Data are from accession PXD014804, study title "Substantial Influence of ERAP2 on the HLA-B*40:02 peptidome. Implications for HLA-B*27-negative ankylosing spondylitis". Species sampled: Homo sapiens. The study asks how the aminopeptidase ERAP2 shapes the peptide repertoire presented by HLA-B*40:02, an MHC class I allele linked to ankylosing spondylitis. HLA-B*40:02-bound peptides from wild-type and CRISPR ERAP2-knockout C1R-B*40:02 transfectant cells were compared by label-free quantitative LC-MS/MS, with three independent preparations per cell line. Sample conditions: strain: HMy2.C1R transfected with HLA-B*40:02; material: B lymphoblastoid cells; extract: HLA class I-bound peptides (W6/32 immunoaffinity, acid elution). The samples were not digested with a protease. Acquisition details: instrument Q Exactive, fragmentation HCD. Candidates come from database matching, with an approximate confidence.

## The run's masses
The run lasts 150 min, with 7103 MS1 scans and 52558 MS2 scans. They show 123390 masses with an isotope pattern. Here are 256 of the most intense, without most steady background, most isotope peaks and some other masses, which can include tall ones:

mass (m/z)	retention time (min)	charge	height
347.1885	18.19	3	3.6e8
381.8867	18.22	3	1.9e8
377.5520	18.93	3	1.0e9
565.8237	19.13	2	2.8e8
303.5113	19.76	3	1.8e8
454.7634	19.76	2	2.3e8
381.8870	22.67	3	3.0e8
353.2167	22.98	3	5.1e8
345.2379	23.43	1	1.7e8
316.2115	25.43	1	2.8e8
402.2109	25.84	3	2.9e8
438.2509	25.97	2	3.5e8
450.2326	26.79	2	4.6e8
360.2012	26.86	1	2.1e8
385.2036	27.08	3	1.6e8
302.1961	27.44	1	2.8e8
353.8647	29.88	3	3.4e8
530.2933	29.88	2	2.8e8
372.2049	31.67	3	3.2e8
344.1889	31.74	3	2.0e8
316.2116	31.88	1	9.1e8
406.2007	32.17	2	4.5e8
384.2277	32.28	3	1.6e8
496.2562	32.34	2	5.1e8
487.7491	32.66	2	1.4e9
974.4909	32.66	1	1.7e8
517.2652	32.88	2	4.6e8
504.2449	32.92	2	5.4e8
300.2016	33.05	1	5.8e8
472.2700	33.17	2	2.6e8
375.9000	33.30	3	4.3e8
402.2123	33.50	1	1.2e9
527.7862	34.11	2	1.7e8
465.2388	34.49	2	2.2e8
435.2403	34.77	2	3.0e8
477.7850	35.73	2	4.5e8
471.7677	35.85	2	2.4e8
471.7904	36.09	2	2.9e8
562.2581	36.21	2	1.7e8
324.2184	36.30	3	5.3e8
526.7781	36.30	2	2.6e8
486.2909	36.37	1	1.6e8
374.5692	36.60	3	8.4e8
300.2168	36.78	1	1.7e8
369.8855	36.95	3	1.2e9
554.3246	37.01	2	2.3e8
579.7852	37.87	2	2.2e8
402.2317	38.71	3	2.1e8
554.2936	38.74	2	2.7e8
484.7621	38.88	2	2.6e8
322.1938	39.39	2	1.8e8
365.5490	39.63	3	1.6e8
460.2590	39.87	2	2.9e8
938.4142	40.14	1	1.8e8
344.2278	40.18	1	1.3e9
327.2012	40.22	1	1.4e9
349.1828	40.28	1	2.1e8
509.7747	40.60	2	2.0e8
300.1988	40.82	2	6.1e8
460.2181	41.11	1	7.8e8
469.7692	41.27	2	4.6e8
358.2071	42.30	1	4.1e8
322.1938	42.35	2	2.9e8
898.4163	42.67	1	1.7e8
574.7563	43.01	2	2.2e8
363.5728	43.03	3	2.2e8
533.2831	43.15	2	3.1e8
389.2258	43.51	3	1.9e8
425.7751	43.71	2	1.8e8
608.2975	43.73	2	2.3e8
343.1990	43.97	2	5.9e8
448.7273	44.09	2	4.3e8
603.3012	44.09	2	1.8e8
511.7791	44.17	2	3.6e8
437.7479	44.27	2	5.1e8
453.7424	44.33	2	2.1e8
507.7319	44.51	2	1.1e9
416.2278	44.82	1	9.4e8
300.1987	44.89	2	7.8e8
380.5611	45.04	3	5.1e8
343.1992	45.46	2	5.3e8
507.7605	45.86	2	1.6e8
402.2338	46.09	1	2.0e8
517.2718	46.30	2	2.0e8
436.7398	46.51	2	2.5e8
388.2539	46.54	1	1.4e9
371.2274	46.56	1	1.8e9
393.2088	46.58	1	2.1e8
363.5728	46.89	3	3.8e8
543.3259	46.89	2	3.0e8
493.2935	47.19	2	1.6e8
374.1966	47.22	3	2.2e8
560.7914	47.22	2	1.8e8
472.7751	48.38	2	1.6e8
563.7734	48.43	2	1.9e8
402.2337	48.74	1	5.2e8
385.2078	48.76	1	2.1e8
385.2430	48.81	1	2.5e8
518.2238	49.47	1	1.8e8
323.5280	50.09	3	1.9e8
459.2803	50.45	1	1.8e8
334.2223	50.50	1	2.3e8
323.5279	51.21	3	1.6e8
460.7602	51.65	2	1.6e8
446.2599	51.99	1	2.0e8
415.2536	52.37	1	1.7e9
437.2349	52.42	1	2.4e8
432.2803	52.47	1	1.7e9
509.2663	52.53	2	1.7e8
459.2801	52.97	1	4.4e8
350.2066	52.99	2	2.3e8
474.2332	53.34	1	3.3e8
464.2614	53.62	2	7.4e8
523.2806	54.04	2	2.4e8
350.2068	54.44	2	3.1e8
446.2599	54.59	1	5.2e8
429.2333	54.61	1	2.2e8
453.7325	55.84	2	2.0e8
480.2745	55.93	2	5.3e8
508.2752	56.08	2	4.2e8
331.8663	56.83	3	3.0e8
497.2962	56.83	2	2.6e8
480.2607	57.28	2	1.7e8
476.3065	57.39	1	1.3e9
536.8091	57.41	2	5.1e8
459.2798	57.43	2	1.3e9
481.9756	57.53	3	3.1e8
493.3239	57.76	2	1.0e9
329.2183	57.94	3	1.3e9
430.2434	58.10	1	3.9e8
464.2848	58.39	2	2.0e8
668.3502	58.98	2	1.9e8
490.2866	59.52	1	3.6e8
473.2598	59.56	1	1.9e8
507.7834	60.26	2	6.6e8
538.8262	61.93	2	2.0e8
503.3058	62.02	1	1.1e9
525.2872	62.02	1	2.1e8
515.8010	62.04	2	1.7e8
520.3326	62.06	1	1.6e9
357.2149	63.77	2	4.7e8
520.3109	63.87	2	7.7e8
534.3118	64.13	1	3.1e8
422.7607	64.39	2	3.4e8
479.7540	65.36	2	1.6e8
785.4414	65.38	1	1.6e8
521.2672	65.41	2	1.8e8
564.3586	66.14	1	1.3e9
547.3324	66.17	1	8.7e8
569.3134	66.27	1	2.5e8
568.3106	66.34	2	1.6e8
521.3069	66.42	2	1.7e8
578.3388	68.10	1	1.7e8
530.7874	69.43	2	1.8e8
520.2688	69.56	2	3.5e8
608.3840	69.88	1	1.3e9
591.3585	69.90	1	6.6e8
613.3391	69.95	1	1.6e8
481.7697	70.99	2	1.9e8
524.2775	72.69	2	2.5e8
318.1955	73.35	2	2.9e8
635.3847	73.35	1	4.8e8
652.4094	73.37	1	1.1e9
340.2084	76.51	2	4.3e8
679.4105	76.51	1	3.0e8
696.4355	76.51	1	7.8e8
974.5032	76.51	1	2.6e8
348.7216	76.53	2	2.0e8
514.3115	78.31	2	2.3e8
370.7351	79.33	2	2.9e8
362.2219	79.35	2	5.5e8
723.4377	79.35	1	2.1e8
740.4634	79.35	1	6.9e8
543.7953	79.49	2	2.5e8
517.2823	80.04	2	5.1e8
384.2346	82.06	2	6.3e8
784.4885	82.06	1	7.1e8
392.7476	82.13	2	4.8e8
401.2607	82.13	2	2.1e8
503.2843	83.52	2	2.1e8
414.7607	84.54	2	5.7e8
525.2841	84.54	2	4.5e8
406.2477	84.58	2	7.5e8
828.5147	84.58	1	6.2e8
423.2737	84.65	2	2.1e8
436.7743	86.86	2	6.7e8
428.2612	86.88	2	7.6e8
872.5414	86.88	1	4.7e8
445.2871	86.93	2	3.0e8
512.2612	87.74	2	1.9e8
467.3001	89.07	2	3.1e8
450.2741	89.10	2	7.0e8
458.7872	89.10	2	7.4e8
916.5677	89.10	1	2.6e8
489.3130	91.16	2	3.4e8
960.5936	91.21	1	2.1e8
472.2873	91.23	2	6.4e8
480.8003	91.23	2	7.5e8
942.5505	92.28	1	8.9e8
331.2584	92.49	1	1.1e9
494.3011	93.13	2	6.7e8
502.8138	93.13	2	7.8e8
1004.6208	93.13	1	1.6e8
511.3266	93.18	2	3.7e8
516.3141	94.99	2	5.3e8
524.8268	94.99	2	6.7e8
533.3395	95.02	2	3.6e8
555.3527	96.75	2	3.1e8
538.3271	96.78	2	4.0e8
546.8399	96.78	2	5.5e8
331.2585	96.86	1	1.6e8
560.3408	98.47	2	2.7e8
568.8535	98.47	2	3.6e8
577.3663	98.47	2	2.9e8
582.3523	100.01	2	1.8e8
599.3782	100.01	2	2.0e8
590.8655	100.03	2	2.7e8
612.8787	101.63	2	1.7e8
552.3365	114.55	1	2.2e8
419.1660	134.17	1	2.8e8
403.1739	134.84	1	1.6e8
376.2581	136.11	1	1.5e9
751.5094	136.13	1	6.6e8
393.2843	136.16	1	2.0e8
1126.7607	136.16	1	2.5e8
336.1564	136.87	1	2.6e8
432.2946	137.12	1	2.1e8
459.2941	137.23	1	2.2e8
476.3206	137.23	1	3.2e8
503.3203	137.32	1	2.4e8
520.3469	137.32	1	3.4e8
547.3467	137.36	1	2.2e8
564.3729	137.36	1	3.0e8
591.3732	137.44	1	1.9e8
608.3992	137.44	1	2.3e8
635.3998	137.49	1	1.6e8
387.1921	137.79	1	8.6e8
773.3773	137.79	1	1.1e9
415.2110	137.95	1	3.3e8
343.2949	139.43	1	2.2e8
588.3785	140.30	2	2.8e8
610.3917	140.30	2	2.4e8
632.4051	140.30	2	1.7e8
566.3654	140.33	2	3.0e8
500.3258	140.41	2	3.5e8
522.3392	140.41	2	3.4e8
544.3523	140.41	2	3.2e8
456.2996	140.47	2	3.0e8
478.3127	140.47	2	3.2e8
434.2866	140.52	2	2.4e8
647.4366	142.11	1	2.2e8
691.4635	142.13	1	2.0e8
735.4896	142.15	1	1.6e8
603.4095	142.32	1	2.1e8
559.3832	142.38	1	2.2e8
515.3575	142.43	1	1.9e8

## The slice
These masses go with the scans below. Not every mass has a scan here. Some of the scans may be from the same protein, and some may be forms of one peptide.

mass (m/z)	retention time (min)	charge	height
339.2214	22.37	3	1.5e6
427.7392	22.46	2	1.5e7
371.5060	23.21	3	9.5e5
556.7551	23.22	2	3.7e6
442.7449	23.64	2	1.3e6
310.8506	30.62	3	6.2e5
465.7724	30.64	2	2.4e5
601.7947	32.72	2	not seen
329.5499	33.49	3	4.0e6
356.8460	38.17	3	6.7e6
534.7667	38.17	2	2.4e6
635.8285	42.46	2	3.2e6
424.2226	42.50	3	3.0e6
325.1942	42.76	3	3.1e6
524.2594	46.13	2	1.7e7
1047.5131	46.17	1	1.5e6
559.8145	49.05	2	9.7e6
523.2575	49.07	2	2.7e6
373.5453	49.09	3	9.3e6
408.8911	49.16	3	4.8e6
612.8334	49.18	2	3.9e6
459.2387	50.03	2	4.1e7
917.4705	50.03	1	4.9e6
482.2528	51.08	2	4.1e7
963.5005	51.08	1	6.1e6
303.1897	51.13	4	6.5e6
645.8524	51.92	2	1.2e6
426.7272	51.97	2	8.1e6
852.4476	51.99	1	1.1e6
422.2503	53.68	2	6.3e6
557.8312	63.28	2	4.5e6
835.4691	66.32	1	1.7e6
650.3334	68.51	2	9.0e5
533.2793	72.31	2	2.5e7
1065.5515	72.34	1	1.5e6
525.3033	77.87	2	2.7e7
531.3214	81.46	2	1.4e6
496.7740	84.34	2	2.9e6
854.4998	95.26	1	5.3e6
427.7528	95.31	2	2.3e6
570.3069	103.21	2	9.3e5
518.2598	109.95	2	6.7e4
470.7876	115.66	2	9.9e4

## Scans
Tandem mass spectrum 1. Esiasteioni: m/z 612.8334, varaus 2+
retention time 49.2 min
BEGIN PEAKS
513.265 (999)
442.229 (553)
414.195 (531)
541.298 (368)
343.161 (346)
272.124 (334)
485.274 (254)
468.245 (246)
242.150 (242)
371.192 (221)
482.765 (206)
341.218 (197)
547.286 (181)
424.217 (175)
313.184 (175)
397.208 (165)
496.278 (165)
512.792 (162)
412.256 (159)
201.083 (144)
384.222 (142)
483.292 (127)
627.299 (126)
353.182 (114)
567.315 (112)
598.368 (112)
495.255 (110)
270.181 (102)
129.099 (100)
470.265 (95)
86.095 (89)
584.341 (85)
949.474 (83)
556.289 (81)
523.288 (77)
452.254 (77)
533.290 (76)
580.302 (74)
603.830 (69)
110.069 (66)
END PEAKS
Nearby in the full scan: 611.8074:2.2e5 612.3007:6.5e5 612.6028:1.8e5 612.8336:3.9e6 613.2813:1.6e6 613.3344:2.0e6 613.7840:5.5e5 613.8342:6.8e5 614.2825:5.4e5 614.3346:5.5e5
Marked peaks: y6 = 627.299, y9^2 = 512.792, b5 = 598.368, b9^2 = 482.765, b10^2 = 547.286, precursor-H2O^2 = 603.830, imm(L/I) = 86.095
Call: AEKRLPGPDEL, firm

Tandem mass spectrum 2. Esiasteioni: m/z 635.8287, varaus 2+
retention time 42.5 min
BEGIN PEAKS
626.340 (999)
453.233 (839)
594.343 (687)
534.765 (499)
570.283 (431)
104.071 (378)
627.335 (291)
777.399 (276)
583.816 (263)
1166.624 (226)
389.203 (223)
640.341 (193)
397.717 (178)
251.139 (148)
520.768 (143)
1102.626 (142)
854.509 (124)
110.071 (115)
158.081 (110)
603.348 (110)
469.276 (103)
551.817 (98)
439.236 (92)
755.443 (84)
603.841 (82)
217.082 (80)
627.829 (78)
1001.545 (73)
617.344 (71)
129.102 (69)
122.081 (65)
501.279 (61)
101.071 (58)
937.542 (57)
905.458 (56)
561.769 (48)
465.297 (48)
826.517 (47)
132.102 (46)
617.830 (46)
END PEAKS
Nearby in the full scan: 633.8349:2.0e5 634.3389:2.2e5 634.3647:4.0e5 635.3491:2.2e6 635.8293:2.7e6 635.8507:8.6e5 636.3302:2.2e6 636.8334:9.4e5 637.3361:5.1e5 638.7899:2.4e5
Marked peaks: y1 = 132.102, b6 = 640.341, b7 = 777.399, b7^2 = 389.203, b8 = 905.458, b8^2 = 453.233, b9^2 = 534.765, b10^2 = 570.283, b10-NH3^2 = 561.769, imm(Q) = 101.071, imm(H) = 110.071
Call: REVSPAHQYAL, firm

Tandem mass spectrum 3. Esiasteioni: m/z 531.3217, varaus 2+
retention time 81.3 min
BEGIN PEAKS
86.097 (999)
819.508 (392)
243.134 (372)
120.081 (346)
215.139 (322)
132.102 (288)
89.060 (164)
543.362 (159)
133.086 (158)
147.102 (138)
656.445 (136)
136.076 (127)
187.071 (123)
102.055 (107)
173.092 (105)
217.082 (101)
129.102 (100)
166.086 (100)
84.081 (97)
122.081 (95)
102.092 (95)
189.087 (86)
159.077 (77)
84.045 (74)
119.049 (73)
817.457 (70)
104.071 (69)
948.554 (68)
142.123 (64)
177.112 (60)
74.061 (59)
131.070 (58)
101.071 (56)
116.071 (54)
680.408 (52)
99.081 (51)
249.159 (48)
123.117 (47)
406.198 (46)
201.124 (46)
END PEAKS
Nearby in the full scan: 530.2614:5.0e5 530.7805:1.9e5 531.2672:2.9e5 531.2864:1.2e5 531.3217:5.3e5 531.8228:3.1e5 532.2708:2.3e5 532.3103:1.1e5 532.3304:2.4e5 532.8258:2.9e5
Marked peaks: y1 = 132.102, y5 = 543.362, y6 = 656.445, y7 = 819.508, y8 = 948.554, b2 = 243.134, b3 = 406.198, b7 = 817.457, a2 = 215.139, imm(E-H2O) = 84.045, imm(L/I) = 86.097, imm(E) = 102.055, imm(Y) = 136.076
Call: LEYIARAIL, firm

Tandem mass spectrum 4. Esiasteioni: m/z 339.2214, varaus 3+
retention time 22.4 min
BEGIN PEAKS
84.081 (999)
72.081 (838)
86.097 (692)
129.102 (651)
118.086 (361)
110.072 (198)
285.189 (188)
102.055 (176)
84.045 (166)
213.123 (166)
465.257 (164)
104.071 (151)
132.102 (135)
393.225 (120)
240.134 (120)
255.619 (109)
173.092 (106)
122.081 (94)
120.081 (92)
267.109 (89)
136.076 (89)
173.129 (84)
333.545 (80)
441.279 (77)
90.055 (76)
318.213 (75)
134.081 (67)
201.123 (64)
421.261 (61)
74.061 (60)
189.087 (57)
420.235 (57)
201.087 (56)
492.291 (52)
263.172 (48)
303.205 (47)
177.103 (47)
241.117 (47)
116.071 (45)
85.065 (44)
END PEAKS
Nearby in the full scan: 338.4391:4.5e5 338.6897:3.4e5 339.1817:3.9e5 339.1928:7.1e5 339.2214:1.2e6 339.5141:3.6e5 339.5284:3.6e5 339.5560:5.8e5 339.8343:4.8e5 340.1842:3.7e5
Marked peaks: y1 = 118.086, b2-H2O = 240.134, b2-NH3 = 241.117, b8-NH3^2 = 441.279, precursor-NH3^3 = 333.545, imm(V) = 72.081, imm(T) = 74.061, imm(E-H2O) = 84.045, imm(K-NH3) = 84.081, imm(L/I) = 86.097, imm(E) = 102.055
Call: KEKAIKTVV, tentative

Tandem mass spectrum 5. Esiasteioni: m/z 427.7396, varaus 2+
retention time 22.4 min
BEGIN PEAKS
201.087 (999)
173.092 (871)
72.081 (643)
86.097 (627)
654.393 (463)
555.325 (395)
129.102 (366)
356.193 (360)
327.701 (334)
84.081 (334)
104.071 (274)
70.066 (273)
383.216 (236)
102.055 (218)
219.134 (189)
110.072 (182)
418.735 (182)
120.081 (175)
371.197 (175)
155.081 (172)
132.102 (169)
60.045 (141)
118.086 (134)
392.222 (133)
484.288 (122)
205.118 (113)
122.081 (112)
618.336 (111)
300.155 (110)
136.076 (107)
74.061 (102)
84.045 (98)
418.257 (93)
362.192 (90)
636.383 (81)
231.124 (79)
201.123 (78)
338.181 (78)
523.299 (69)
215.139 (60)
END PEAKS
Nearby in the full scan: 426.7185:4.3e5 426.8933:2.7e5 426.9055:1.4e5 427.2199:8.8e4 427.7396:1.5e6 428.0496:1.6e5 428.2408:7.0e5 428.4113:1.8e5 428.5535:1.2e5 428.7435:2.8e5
Marked peaks: y1 = 132.102, y2 = 219.134, y3 = 356.193, y4 = 484.288, y5 = 555.325, y6 = 654.393, y6^2 = 327.701, y7^2 = 392.222, b2 = 201.087, b3 = 300.155, b4 = 371.197, b7^2 = 362.192, y2-H2O = 201.123, y3-H2O = 338.181, y6-H2O = 636.383, y7-H2O^2 = 383.216, b6-H2O = 618.336, a2 = 173.092, precursor-H2O^2 = 418.735, imm(S) = 60.045, imm(V) = 72.081, imm(E-H2O) = 84.045, imm(K-NH3) = 84.081, imm(L/I) = 86.097, imm(E) = 102.055, imm(H) = 110.072
Call: AEVAKHSL, firm

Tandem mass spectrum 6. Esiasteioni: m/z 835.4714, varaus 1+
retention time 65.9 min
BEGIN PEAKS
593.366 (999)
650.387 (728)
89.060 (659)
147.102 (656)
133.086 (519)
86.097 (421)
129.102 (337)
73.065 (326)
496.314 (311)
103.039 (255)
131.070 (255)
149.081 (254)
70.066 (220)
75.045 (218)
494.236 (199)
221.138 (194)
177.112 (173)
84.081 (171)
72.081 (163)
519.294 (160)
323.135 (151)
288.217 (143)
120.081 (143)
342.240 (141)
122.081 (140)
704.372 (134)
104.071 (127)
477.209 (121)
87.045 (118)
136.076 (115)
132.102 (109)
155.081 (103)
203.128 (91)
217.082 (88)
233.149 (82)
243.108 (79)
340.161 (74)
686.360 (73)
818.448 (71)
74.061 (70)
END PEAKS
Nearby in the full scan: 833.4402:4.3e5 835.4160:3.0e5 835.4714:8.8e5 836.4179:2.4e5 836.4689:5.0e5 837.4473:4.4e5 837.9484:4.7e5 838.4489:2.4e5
Marked peaks: y1 = 132.102, y3 = 342.240, y5 = 496.314, y6 = 593.366, y7 = 650.387, b3 = 243.108, b4 = 340.161, b6 = 494.236, b8 = 704.372, b4-NH3 = 323.135, b6-NH3 = 477.209, b8-H2O = 686.360, precursor-NH3 = 818.448, int GP = 155.081, imm(P) = 70.066, imm(L/I) = 86.097
Call: GQGPPGPIL, firm

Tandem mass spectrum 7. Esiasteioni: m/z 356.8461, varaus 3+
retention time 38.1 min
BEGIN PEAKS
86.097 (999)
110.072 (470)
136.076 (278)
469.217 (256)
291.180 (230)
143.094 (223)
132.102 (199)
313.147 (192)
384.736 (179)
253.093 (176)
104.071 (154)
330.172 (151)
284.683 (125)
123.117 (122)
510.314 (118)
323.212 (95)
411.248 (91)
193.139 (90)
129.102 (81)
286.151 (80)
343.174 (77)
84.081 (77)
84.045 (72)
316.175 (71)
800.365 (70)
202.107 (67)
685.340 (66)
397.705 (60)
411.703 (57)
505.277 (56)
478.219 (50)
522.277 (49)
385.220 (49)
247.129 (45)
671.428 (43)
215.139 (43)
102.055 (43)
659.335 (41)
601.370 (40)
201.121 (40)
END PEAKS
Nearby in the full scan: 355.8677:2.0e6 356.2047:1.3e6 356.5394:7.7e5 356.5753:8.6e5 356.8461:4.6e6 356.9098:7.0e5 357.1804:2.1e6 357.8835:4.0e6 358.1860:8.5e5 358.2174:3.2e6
Marked peaks: y1 = 132.102, y2 = 247.129, b2 = 253.093, b4 = 522.277, b5 = 659.335, b5^2 = 330.172, b6^2 = 411.703, b7^2 = 469.217, y5-H2O = 685.340, y5-H2O^2 = 343.174, int DIR = 385.220, imm(L/I) = 86.097, imm(H) = 110.072, imm(Y) = 136.076
Call: HDIRHYDL, firm

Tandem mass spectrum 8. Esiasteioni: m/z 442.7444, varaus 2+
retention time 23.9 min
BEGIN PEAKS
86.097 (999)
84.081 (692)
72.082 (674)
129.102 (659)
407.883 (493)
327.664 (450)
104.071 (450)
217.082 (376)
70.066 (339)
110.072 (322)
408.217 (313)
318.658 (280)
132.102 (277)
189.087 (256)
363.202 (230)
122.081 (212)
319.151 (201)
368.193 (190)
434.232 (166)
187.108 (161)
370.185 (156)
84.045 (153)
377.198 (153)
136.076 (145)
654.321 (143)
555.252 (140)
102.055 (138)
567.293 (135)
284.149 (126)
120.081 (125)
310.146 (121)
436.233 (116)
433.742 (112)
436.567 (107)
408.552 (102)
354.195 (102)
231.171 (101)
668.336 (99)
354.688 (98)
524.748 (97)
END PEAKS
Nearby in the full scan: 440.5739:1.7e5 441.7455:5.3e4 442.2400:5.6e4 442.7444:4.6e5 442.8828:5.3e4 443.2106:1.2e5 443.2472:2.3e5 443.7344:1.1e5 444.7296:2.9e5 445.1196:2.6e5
Marked peaks: y1 = 132.102, y2 = 231.171, b5 = 567.293, b5^2 = 284.149, b6 = 654.321, b6^2 = 327.664, b7^2 = 377.198, b6-H2O^2 = 318.658, b6-NH3^2 = 319.151, b7-H2O^2 = 368.193, precursor-H2O^2 = 433.742, precursor-NH3^2 = 434.232, int SV = 187.108, imm(V) = 72.082, imm(K-NH3) = 84.081, imm(L/I) = 86.097, imm(H) = 110.072
Call: KHSVDSVL, tentative; else KETAHSVL, speculative; else KETHASVI, speculative
Another sequence also explains some of the peaks.

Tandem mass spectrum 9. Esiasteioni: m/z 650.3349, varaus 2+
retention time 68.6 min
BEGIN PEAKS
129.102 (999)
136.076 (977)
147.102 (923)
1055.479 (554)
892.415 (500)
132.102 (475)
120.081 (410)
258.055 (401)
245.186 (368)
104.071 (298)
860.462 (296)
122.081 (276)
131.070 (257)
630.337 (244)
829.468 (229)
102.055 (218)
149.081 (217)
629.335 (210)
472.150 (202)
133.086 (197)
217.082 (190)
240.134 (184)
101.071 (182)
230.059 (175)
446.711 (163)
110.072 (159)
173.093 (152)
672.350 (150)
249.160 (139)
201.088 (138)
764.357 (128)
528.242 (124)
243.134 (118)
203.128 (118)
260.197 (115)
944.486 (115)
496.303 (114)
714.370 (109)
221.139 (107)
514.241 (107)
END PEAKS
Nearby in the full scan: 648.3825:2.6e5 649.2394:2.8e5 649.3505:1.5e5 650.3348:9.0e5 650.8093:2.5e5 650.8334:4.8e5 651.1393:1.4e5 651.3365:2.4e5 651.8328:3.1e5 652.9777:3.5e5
Marked peaks: y1 = 132.102, y2 = 245.186, b7 = 764.357, b8 = 892.415, b8^2 = 446.711, b9 = 1055.479, b9^2 = 528.242, b2-H2O = 240.134, imm(Q) = 101.071, imm(E) = 102.055, imm(F) = 120.081, imm(Y) = 136.076
Call: KEFGSSQQYLL, good

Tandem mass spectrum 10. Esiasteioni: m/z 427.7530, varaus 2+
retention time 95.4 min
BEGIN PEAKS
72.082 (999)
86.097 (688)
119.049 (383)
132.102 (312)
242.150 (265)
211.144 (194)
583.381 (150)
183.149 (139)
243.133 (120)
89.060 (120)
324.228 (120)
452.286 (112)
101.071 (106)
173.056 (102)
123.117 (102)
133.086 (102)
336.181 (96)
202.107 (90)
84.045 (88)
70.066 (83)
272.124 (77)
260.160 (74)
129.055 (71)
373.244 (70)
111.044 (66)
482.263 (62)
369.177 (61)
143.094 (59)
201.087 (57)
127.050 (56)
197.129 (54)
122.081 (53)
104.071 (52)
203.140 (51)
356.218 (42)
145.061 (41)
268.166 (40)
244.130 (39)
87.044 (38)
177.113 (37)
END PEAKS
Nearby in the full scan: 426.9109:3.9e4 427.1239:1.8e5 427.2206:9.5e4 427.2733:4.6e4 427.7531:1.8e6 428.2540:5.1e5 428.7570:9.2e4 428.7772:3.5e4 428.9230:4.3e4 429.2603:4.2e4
Marked peaks: y1 = 132.102, y2 = 260.160, y3 = 373.244, y5 = 583.381, b2 = 173.056, b3 = 272.124, b4 = 369.177, b5 = 482.263, y2-H2O = 242.150, y2-NH3 = 243.133, y3-NH3 = 356.218, a2 = 145.061, a3 = 244.130, int PI-CO = 183.149, int VP = 197.129, int PI = 211.144, int PIL = 324.228, int PILQ = 452.286, imm(P) = 70.066, imm(V) = 72.082, imm(Q-NH3) = 84.045, imm(L/I) = 86.097, imm(Q) = 101.071
Call: GDVPILQL, firm

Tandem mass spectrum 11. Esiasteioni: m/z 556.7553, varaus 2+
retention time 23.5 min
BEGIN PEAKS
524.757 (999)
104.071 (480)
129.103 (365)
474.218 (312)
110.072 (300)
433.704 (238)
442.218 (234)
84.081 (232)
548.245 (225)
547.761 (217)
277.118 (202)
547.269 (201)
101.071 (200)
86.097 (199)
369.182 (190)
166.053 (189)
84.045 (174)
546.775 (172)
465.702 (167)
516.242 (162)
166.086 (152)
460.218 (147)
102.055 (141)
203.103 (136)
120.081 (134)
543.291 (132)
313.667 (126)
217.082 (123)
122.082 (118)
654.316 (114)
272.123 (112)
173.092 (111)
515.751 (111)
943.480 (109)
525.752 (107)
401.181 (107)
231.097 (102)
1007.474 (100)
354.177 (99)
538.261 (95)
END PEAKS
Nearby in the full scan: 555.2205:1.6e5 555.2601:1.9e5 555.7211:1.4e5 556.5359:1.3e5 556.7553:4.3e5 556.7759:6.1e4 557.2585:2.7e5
Marked peaks: y1 = 166.086, b4 = 543.291, b7^2 = 474.218, y2-H2O = 277.118, b6-NH3^2 = 401.181, b7-NH3^2 = 465.702, precursor-CH4SO^2 = 524.757, precursor-H2O^2 = 547.761, precursor-NH3^2 = 548.245, imm(E-H2O) = 84.045, imm(K-NH3) = 84.081, imm(Q) = 101.071, imm(E) = 102.055, imm(F) = 120.081
Call: REKEM(+15.99)QEF, good

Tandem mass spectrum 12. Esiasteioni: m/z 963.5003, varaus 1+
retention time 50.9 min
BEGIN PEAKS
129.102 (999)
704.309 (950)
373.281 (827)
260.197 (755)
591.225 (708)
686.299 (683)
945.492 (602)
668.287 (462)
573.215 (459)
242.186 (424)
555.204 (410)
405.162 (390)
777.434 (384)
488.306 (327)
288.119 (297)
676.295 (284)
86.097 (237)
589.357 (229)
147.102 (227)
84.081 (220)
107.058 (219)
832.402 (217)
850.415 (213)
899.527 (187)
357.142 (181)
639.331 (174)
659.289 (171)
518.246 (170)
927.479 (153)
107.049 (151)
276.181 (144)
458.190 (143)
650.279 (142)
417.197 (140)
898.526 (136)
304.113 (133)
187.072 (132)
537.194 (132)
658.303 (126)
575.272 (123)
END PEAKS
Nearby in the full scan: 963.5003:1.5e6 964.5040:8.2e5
Marked peaks: y2 = 260.197, y3 = 373.281, y4 = 488.306, y5 = 589.357, y7 = 777.434, b2 = 187.072, b3 = 288.119, b6 = 591.225, b7 = 704.309, b8 = 832.402, y2-H2O = 242.186, b4-H2O = 357.142, b5-H2O = 458.190, b6-H2O = 573.215, b7-H2O = 686.299, precursor-H2O = 945.492, int STD = 304.113, int TSTD = 405.162, int STDL = 417.197, imm(K-NH3) = 84.081, imm(L/I) = 86.097
Call: GETSTDLKL, firm

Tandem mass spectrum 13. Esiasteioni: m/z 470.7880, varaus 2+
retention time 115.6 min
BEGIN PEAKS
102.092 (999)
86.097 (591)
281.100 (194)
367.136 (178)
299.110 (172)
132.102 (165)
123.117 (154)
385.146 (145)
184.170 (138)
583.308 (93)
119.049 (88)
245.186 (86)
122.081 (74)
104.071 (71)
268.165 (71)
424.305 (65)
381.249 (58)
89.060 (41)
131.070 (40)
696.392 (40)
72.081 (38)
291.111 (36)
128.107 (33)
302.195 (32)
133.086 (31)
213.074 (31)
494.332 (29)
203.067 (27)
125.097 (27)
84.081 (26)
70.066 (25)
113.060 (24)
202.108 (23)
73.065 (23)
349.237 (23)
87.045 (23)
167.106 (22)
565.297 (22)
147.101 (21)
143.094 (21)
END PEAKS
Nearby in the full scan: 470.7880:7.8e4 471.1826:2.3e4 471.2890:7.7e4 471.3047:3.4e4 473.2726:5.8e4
Marked peaks: y1 = 132.102, y2 = 245.186, b2 = 203.067, b6 = 583.308, b7 = 696.392, b6-H2O = 565.297, int PVA = 268.165, int LPVA = 381.249, int PVALL = 494.332, imm(P) = 70.066, imm(V) = 72.081, imm(L/I) = 86.097
Call: SDLPVALLL, fair; else IPLGDSLLL, speculative
Another sequence also explains some of the peaks.

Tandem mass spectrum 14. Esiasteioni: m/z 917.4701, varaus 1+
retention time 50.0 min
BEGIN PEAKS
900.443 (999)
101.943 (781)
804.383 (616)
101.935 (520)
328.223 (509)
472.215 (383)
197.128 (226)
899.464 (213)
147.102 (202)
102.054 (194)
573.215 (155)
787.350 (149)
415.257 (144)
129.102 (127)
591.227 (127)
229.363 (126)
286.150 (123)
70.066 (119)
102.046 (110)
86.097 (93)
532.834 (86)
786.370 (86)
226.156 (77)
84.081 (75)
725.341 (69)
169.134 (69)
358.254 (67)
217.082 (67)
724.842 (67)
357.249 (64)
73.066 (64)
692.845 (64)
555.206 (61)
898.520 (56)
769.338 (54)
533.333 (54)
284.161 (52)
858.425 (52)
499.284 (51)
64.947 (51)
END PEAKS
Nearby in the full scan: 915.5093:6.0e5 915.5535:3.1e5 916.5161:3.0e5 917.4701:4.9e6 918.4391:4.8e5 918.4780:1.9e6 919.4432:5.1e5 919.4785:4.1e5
Marked peaks: b2 = 286.150, b4 = 472.215, b8 = 786.370, b8-NH3 = 769.338, precursor-H2O = 899.464, precursor-NH3 = 900.443, imm(L/I) = 86.097, imm(E) = 102.054
Call: REGEGGLSL, good
Apparently also in the isolation window: AESDTSPVL, charge 1, m/z 918.44; its peaks: y3 = 328.223, y4 = 415.257, b6 = 591.227, b8 = 787.350

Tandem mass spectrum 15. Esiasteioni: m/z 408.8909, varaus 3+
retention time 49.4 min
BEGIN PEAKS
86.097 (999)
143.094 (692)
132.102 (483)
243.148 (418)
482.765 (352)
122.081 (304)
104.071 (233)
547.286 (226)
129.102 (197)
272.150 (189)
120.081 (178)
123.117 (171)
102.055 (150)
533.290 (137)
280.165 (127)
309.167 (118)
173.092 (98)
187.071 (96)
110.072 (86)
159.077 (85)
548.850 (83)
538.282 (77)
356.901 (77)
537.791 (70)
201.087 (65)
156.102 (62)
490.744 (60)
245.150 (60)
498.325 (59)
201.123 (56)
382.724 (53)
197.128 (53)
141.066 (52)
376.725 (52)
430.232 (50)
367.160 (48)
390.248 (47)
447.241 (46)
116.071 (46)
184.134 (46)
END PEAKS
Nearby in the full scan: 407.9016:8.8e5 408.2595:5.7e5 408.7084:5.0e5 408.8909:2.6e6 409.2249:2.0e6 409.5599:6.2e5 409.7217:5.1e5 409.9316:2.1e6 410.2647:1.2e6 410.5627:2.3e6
Marked peaks: y1 = 132.102, b2 = 201.087, b4^2 = 243.148, b7^2 = 376.725, b9^2 = 482.765, b10^2 = 547.286, b10-H2O^2 = 538.282, a2 = 173.092, int PGPD = 367.160, imm(L/I) = 86.097, imm(E) = 102.055
Call: AEKRLPGPDEL, firm

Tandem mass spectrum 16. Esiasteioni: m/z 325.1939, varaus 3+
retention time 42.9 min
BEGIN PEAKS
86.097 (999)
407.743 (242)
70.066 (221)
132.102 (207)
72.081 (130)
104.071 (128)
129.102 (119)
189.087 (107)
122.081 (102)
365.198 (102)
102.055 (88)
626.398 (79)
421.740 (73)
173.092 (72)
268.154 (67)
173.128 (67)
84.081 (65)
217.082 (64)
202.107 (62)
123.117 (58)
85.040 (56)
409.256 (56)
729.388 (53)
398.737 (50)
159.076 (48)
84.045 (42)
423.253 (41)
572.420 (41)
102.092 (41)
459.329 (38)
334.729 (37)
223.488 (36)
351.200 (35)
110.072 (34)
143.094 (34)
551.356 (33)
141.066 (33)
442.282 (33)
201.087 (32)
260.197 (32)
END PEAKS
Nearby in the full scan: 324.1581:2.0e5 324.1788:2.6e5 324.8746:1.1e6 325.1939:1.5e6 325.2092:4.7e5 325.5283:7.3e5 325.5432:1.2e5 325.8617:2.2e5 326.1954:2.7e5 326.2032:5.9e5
Marked peaks: y1 = 132.102, b2 = 217.082, b3^2 = 173.092, b6 = 729.388, b6^2 = 365.198, b7^2 = 421.740, a2 = 189.087, imm(V) = 72.081, imm(E-H2O) = 84.045, imm(K-NH3) = 84.081, imm(L/I) = 86.097, imm(E) = 102.055
Call: SEKRVELL, good

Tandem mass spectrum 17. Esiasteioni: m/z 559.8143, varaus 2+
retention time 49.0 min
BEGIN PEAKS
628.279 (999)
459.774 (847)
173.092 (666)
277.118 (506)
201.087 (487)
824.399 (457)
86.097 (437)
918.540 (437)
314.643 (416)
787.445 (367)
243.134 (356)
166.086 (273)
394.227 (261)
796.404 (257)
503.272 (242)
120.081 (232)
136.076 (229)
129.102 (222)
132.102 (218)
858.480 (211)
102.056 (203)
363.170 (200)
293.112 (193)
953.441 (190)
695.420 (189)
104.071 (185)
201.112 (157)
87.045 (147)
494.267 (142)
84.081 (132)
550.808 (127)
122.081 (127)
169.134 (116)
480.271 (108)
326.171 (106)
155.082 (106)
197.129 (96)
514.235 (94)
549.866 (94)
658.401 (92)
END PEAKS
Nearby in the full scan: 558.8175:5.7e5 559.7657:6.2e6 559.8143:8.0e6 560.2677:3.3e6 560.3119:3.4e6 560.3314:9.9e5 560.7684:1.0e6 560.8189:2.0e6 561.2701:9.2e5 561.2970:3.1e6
Marked peaks: y1 = 132.102, y7 = 918.540, y7^2 = 459.774, b2 = 201.087, b6 = 695.420, b7 = 858.480, b8^2 = 494.267, y2-H2O = 243.134, a2 = 173.092, precursor-H2O^2 = 550.808, int PRKIY = 658.401, int PRKIYE = 787.445, imm(K-NH3) = 84.081, imm(L/I) = 86.097, imm(E) = 102.056, imm(Y) = 136.076
Call: AEPRKIYEL, firm
Apparently also in the isolation window: RENNNPVEF, charge 2, m/z 559.77; its peaks: y1 = 166.086, b4 = 514.235, b5 = 628.279, b7 = 824.399, b8 = 953.441

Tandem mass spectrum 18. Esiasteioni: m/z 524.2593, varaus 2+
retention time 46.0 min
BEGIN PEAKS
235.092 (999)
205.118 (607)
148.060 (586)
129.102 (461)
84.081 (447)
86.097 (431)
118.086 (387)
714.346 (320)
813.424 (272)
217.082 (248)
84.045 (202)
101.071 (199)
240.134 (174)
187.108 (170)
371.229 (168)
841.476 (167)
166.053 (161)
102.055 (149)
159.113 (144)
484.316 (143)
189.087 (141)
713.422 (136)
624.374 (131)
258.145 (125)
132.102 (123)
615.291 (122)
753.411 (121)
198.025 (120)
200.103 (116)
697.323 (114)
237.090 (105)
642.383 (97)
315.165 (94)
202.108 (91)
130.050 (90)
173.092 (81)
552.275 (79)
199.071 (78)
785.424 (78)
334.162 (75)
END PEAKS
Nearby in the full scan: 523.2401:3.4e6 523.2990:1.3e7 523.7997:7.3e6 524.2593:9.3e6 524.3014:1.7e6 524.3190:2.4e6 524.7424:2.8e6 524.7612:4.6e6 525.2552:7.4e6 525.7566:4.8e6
Marked peaks: y1 = 148.060, y2 = 235.092, y3 = 334.162, b2 = 258.145, b5 = 615.291, b6 = 714.346, b7 = 813.424, y1-H2O = 130.050, y2-H2O = 217.082, b2-H2O = 240.134, b6-NH3 = 697.323, imm(E-H2O) = 84.045, imm(K-NH3) = 84.081, imm(E) = 102.055
Call: KEWNGVVSE, firm
Apparently also in the isolation window: KEILGTAQSV, charge 2, m/z 523.30; its peaks: y1 = 118.086, y2 = 205.118, b3 = 371.229, b4 = 484.316, b6 = 642.383, b7 = 713.422, b8 = 841.476

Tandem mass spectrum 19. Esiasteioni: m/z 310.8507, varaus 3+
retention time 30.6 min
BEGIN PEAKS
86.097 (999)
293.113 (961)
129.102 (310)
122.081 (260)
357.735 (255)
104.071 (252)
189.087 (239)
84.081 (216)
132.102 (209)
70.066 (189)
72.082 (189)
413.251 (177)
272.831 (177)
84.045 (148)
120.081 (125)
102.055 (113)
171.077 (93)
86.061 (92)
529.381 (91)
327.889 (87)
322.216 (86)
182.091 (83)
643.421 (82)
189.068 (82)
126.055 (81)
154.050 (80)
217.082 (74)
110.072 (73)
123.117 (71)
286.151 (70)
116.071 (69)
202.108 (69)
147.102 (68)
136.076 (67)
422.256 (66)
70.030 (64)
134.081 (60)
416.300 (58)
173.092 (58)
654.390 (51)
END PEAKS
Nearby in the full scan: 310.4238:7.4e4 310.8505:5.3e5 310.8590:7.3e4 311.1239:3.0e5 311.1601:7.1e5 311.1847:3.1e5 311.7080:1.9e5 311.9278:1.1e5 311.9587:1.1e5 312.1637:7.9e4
Marked peaks: y1 = 132.102, y3 = 416.300, y4 = 529.381, y5 = 643.421, y5^2 = 322.216, y6^2 = 357.735, y7^2 = 422.256, b2 = 217.082, y7-H2O^2 = 413.251, a2 = 189.087, imm(E-H2O) = 84.045, imm(K-NH3) = 84.081, imm(L/I) = 86.097, imm(E) = 102.055
Call: SEANIRKL, firm

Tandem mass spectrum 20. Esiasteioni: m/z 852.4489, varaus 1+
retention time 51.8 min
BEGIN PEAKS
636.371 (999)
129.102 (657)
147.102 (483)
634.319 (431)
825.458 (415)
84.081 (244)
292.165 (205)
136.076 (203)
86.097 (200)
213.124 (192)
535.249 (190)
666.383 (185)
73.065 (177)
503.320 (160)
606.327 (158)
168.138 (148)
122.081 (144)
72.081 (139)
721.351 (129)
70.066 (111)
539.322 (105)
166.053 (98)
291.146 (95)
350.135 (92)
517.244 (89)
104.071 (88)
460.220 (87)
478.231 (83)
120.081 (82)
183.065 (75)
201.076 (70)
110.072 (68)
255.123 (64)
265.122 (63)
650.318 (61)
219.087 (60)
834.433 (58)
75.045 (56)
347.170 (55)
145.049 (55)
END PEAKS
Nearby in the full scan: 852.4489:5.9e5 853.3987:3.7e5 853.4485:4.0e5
Marked peaks: y5 = 503.320, y6 = 666.383, b3 = 350.135, b4 = 478.231, b5 = 535.249, b6 = 634.319, b7 = 721.351, b4-H2O = 460.220, b5-H2O = 517.244, a6 = 606.327, precursor-H2O = 834.433, imm(V) = 72.081, imm(K-NH3) = 84.081, imm(L/I) = 86.097, imm(Y) = 136.076
Call: ADYKGVSL, firm

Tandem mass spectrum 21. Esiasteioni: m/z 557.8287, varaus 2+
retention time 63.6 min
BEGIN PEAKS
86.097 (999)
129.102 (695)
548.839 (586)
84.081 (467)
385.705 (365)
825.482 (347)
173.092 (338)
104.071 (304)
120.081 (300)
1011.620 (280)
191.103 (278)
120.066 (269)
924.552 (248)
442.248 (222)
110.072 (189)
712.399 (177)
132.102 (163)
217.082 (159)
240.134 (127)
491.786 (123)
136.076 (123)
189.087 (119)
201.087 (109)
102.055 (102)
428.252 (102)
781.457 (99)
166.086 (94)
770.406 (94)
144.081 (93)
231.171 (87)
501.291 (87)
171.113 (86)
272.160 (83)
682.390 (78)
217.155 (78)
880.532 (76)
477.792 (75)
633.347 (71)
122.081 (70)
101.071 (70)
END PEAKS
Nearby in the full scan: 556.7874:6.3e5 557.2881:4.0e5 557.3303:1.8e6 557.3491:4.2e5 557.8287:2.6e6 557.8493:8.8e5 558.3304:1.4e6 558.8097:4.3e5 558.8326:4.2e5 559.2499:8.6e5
Marked peaks: y1 = 120.066, y2 = 191.103, b4 = 428.252, b7 = 712.399, b8 = 825.482, b9 = 924.552, y1-H2O = 102.055, y2-H2O = 173.092, y3-H2O = 272.160, b2-H2O = 240.134, imm(K-NH3) = 84.081, imm(L/I) = 86.097
Call: KEAVLNGLVAT, firm

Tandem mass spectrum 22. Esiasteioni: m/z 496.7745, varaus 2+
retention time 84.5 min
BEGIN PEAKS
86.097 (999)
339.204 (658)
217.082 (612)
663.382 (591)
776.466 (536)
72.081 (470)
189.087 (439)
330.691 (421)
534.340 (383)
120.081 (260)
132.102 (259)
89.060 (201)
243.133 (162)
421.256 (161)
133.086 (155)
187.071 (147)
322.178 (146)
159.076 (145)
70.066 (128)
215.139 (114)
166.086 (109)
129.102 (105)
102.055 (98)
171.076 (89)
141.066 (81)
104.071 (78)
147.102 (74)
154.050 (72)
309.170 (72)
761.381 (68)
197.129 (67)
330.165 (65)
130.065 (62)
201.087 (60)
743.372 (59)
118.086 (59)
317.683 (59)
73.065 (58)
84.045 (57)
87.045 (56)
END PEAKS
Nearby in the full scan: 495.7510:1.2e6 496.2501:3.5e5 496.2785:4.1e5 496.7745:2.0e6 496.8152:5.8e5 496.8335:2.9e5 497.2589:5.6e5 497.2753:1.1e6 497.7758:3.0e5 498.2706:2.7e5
Marked peaks: y1 = 118.086, y3 = 421.256, y4 = 534.340, y5 = 663.382, y6 = 776.466, b2 = 217.082, b3 = 330.165, a2 = 189.087, int EI-CO = 215.139, int EI = 243.133, imm(V) = 72.081, imm(E-H2O) = 84.045, imm(L/I) = 86.097, imm(E) = 102.055, imm(F) = 120.081
Call: SEIELFRV, firm

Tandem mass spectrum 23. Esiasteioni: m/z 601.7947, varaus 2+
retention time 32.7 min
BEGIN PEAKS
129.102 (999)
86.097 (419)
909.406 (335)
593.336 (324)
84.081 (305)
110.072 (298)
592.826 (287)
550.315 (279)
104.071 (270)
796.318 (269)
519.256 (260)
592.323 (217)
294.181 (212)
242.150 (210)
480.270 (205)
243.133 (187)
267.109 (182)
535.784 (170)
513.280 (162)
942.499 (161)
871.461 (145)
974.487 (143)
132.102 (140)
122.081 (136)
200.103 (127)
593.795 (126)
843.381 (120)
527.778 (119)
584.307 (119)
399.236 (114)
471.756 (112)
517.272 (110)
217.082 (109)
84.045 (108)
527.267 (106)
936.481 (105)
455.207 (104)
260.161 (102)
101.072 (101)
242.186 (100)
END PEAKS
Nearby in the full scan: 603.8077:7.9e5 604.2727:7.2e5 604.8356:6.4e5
Marked peaks: y2 = 294.181, y8 = 936.481, b2 = 267.109, b7 = 796.318, b8 = 909.406, b8^2 = 455.207, b9^2 = 519.256, imm(E-H2O) = 84.045, imm(K-NH3) = 84.081, imm(L/I) = 86.097, imm(H) = 110.072
Call: HEKDNGDIKF, good

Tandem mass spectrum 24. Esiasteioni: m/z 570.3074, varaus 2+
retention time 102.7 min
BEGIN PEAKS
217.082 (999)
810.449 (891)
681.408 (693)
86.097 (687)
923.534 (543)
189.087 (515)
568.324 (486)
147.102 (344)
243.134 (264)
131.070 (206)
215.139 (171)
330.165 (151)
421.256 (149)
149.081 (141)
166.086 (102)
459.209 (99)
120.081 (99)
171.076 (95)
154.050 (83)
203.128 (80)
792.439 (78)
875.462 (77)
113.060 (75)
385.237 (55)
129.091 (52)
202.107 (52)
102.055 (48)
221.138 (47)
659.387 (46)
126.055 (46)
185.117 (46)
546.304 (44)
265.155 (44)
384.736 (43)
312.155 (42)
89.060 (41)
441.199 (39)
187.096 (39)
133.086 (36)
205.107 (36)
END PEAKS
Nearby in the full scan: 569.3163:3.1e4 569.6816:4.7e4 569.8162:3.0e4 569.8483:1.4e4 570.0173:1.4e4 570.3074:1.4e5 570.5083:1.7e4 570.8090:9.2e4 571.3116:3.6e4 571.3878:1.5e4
Against scan 22, the neutral mass is about 147.07 Da heavier. Shared peaks include that scan's b2 and b3. Shifted by that mass: that scan's y1 to 265.155 (y2 here), y3 to 568.324 (y4 here), y4 to 681.408 (y5 here), y5 to 810.449 (y6 here), y6 to 923.534 (y7 here).
Marked peaks: y1 = 166.086, y2 = 265.155, y3 = 421.256, y4 = 568.324, y5 = 681.408, y6 = 810.449, y7 = 923.534, b2 = 217.082, b3 = 330.165, b4 = 459.209, b7 = 875.462, y6-H2O = 792.439, b3-H2O = 312.155, b4-H2O = 441.199, a2 = 189.087, int EI-CO = 215.139, int EI = 243.134, int ELFR = 546.304, imm(L/I) = 86.097, imm(E) = 102.055, imm(F) = 120.081
Call: SEIELFRVF, firm

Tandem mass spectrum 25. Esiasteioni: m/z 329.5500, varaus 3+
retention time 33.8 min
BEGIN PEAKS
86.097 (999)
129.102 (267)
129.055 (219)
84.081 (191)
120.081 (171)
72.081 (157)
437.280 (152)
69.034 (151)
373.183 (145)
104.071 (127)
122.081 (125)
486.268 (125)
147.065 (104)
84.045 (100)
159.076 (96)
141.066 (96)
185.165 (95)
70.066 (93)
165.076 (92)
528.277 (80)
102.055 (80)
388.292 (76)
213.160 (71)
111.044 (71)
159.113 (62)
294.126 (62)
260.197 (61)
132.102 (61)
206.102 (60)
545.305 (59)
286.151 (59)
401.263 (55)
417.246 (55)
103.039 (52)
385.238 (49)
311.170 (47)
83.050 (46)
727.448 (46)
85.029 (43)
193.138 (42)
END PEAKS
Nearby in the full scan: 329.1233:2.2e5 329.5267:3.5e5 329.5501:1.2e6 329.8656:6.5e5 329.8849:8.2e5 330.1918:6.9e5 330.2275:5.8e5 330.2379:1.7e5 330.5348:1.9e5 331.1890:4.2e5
Marked peaks: y1 = 132.102, y2 = 260.197, y3 = 388.292, b2 = 286.151, b3 = 373.183, b4 = 486.268, b6 = 727.448, imm(E-H2O) = 84.045, imm(K-NH3) = 84.081, imm(L/I) = 86.097, imm(E) = 102.055
Call: RESLIKKI, good

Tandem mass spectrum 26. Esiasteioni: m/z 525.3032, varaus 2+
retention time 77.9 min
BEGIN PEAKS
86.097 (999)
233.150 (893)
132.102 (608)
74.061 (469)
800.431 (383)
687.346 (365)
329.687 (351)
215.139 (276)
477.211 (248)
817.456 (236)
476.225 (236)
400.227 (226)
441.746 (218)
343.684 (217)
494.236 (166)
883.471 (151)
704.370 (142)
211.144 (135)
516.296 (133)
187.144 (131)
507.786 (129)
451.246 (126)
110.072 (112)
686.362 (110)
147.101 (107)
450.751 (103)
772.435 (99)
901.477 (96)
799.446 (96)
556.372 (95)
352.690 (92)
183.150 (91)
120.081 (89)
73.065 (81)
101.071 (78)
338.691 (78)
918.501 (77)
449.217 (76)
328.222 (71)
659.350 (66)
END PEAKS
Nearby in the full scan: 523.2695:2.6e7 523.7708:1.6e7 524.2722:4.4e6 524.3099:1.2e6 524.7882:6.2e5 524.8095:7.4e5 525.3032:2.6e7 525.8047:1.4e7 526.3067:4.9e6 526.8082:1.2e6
Marked peaks: y1 = 132.102, y2 = 233.150, y5 = 556.372, b4 = 494.236, b6 = 704.370, b6^2 = 352.690, b7 = 817.456, b8 = 918.501, y2-H2O = 215.139, y3-H2O = 328.222, b4-H2O = 476.225, b4-NH3 = 477.211, b6-H2O = 686.362, b6-NH3 = 687.346, b6-H2O^2 = 343.684, b7-H2O = 799.446, b7-NH3 = 800.431, b7-H2O^2 = 400.227, b8-NH3 = 901.477, b8-H2O^2 = 450.751, b8-NH3^2 = 451.246, a1 = 101.071, precursor-H2O^2 = 516.296, int PL-CO = 183.150, int PL = 211.144, imm(T) = 74.061, imm(L/I) = 86.097, imm(H) = 110.072
Call: QEVHPLLTL, firm

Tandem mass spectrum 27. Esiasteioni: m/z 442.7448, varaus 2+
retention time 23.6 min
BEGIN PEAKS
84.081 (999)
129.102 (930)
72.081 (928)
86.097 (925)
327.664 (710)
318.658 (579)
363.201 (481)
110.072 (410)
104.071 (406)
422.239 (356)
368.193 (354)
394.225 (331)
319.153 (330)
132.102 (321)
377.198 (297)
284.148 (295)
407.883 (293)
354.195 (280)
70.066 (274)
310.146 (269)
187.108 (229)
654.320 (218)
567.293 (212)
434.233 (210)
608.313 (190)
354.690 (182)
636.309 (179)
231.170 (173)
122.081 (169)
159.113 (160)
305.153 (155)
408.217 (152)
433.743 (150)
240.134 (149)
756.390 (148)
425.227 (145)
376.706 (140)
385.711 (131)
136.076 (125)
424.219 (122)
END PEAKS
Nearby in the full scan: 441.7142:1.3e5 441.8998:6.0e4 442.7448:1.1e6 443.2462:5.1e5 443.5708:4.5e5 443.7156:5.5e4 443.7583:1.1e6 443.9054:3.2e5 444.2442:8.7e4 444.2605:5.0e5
Marked peaks: y1 = 132.102, y2 = 231.170, y7 = 756.390, b5 = 567.293, b5^2 = 284.148, b6 = 654.320, b6^2 = 327.664, b7^2 = 377.198, b2-H2O = 240.134, b6-H2O = 636.309, b6-H2O^2 = 318.658, b6-NH3^2 = 319.153, b7-H2O^2 = 368.193, precursor-H2O^2 = 433.743, precursor-NH3^2 = 434.233, int SV-CO = 159.113, int SV = 187.108, imm(V) = 72.081, imm(K-NH3) = 84.081, imm(L/I) = 86.097, imm(H) = 110.072
Call: KETAHSVL, tentative; else KETHASVI, speculative; else KHSVDSVL, speculative
Another sequence also explains some of the peaks.

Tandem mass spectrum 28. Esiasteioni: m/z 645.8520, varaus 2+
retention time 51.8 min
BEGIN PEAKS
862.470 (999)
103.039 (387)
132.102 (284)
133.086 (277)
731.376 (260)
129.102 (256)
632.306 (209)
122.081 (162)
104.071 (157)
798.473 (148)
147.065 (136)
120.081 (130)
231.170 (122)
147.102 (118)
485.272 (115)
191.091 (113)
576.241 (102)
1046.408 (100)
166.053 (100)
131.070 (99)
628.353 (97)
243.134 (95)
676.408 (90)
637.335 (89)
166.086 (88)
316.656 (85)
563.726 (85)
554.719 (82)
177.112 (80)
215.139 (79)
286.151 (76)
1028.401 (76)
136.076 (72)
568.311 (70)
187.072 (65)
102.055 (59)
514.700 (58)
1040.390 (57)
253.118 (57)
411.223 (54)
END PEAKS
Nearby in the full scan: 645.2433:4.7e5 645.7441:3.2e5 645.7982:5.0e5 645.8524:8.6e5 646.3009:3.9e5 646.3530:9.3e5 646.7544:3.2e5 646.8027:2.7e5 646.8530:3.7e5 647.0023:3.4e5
Marked peaks: nothing assigned
Call: none found

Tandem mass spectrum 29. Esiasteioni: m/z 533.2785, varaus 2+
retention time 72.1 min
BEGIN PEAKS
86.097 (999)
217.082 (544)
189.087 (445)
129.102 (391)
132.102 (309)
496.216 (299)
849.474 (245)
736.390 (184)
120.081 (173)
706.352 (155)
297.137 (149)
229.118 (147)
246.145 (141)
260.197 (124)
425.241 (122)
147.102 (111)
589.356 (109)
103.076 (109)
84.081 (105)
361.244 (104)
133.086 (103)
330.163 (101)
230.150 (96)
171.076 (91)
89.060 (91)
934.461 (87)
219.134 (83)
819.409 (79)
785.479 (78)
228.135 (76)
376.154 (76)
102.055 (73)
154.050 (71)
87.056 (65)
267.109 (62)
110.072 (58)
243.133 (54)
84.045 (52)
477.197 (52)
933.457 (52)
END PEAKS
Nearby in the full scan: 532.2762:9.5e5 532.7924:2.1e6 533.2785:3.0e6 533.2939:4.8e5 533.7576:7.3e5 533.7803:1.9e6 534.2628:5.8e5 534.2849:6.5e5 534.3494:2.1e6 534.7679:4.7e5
Marked peaks: y1 = 132.102, y2 = 260.197, y3 = 361.244, y5 = 589.356, y6 = 736.390, y7 = 849.474, y7^2 = 425.241, b2 = 217.082, b3 = 330.163, b4 = 477.197, b8 = 934.461, y7-CH4SO = 785.479, a2 = 189.087, int DI = 229.118, int TK = 230.150, int EL = 243.133, int LM(+15.99)D = 376.154, imm(E-H2O) = 84.045, imm(K-NH3) = 84.081, imm(L/I) = 86.097, imm(E) = 102.055
Call: SELM(+15.99)DITKL, firm

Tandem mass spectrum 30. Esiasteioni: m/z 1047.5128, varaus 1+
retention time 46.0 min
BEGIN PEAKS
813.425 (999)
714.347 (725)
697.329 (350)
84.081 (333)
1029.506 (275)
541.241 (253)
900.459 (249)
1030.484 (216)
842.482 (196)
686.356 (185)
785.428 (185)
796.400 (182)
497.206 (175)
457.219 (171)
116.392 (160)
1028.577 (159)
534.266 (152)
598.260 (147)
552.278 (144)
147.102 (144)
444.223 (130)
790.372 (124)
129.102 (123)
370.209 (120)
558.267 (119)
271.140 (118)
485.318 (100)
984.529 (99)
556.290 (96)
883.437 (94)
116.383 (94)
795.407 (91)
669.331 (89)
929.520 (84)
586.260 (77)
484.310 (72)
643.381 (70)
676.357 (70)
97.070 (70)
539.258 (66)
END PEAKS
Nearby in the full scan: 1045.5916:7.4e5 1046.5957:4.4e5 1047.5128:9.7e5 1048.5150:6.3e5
Marked peaks: y7 = 790.372, b3 = 444.223, b4 = 558.267, b7 = 813.425, b8 = 900.459, b4-NH3 = 541.241, b5-NH3 = 598.260, b6-NH3 = 697.329, b7-H2O = 795.407, b7-NH3 = 796.400, b8-NH3 = 883.437, a7 = 785.428, precursor-H2O = 1029.506, precursor-NH3 = 1030.484, int NGV = 271.140, int NGVV = 370.209, int WNGV = 457.219, imm(K-NH3) = 84.081
Call: KEWNGVVSE, firm

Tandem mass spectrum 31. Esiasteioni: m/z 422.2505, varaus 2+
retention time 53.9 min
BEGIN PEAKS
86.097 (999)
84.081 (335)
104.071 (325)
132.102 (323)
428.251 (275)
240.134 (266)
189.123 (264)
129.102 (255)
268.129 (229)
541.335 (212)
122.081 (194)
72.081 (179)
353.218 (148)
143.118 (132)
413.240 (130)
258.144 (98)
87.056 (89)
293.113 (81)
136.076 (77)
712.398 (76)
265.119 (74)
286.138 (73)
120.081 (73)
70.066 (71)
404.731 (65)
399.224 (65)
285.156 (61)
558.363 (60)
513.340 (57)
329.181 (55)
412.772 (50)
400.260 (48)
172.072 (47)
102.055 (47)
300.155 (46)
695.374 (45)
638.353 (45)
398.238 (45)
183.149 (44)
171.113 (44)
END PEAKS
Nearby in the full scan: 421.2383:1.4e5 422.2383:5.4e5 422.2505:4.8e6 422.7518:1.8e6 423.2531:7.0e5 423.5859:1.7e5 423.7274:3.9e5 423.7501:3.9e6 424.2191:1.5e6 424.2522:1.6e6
Marked peaks: y1 = 132.102, y2 = 189.123, b2 = 258.144, b3 = 329.181, b4 = 428.251, b5 = 541.335, b7 = 712.398, y2-H2O = 171.113, y3-H2O = 285.156, y3-NH3 = 286.138, y4-H2O = 398.238, y4-NH3 = 399.224, b2-H2O = 240.134, b6-NH3 = 638.353, b7-NH3 = 695.374, a5 = 513.340, precursor-H2O^2 = 413.240, int NG = 172.072, int EAV = 300.155, imm(V) = 72.081, imm(K-NH3) = 84.081, imm(L/I) = 86.097, imm(N) = 87.056, imm(E) = 102.055
Call: KEAVLNGL, firm

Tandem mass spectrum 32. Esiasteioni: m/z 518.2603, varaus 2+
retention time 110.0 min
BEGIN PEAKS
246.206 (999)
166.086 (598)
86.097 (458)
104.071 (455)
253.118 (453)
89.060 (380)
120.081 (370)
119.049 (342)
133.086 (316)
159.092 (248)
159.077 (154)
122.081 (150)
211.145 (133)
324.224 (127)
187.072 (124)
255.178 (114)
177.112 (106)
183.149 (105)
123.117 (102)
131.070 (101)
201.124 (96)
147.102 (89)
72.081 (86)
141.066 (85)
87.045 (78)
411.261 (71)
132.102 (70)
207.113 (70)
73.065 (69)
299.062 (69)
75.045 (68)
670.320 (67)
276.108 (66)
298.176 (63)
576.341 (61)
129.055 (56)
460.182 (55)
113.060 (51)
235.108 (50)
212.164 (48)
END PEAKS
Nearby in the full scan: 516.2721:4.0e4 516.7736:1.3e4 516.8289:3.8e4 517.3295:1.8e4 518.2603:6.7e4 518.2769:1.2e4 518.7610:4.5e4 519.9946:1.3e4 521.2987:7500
Marked peaks: y1 = 166.086, y2 = 253.118, y5 = 576.341, b2 = 187.072, b4 = 460.182, b6 = 670.320, y2-H2O = 235.108, a2 = 159.077, int SPI = 298.176, int SPIL = 411.261, imm(L/I) = 86.097, imm(F) = 120.081, imm(W) = 159.092
Call: GEWSPILSF, firm

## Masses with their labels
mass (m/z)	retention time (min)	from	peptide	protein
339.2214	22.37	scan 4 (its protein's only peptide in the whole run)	KEKAIKTVV (uncertain)	CCDC93, if the peptide is right (rests on one peptide)
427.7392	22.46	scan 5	AEVAKHSL	HSPA14
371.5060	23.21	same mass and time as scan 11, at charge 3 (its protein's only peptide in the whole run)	REKEM(+15.99)QEF	HIRIP3 (rests on one peptide)
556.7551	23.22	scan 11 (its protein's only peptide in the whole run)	REKEM(+15.99)QEF	HIRIP3 (rests on one peptide)
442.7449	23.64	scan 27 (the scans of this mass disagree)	KETAHSVL (uncertain)	HSPA14, if the peptide is right
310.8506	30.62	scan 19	SEANIRKL	NSF
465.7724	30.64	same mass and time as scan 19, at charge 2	SEANIRKL	NSF
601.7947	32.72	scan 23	HEKDNGDIKF	SEC11C
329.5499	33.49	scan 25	RESLIKKI	SKAP2
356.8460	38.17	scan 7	HDIRHYDL	MOV10
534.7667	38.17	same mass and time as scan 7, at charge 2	HDIRHYDL	MOV10
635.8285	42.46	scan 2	REVSPAHQYAL	RABAC1
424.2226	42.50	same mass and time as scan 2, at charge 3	REVSPAHQYAL	RABAC1
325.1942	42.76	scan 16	SEKRVELL	MCM4
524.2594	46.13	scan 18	KEWNGVVSE	LIG1
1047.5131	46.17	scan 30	KEWNGVVSE	LIG1
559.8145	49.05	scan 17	AEPRKIYEL	CHD1L
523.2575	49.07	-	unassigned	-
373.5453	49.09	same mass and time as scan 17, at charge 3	AEPRKIYEL	CHD1L
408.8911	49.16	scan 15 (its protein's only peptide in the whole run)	AEKRLPGPDEL	C1orf52 (rests on one peptide)
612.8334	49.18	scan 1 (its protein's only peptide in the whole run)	AEKRLPGPDEL	C1orf52 (rests on one peptide)
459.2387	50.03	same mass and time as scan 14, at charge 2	REGEGGLSL	MOV10
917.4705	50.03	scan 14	REGEGGLSL	MOV10
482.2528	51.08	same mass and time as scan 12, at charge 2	GETSTDLKL	SNRNP200
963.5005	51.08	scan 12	GETSTDLKL	SNRNP200
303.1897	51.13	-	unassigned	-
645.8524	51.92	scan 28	unassigned	-
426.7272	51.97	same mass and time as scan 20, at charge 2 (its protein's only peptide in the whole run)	ADYKGVSL	TTPAL (rests on one peptide)
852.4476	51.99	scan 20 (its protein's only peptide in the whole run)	ADYKGVSL	TTPAL (rests on one peptide)
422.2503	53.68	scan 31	KEAVLNGL	ATP5MG
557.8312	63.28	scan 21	KEAVLNGLVAT	ATP5MG
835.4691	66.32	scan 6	GQGPPGPIL	IL27RA
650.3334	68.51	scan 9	KEFGSSQQYLL	SSH2
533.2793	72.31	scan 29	SELM(+15.99)DITKL	NUP155
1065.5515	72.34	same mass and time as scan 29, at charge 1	SELM(+15.99)DITKL	NUP155
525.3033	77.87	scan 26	QEVHPLLTL	MAU2
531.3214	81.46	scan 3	LEYIARAIL	NUP155
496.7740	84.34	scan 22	SEIELFRV	SNRNP200
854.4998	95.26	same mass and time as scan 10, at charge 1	GDVPILQL	ANKRD52
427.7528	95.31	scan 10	GDVPILQL	ANKRD52
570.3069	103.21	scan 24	SEIELFRVF	SNRNP200
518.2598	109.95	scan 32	GEWSPILSF	IL27RA
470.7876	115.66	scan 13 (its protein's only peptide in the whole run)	SDLPVALLL (uncertain)	MNAT1, if the peptide is right (rests on one peptide)

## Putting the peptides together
- Scans 3 and 29: 2 peptides of Nuclear pore complex protein Nup155 (NUP155, O75694). These scans cover residues 1115-1123 and 1180-1188 of its 1391 residues.
- Scans 6 and 32: 2 peptides of Interleukin-27 receptor subunit alpha (IL27RA, Q6UWB1). These scans cover residues 218-226 and 496-504 of its 636 residues.
- Scans 7 and 14: 2 peptides of Helicase MOV-10 (MOV10, Q9HCE1). These scans cover residues 353-360 and 985-993 of its 1003 residues.
- Scans 12, 22 and 24: 3 peptides of U5 small nuclear ribonucleoprotein 200 kDa helicase (SNRNP200, O75643). These scans cover residues 1010-1018 and 1410-1418 of its 2136 residues.
- Scans 21 and 31: 2 peptides of ATP synthase F(0) complex subunit g, mitochondrial (ATP5MG, O75964). These scans cover residues 71-81 of its 103 residues.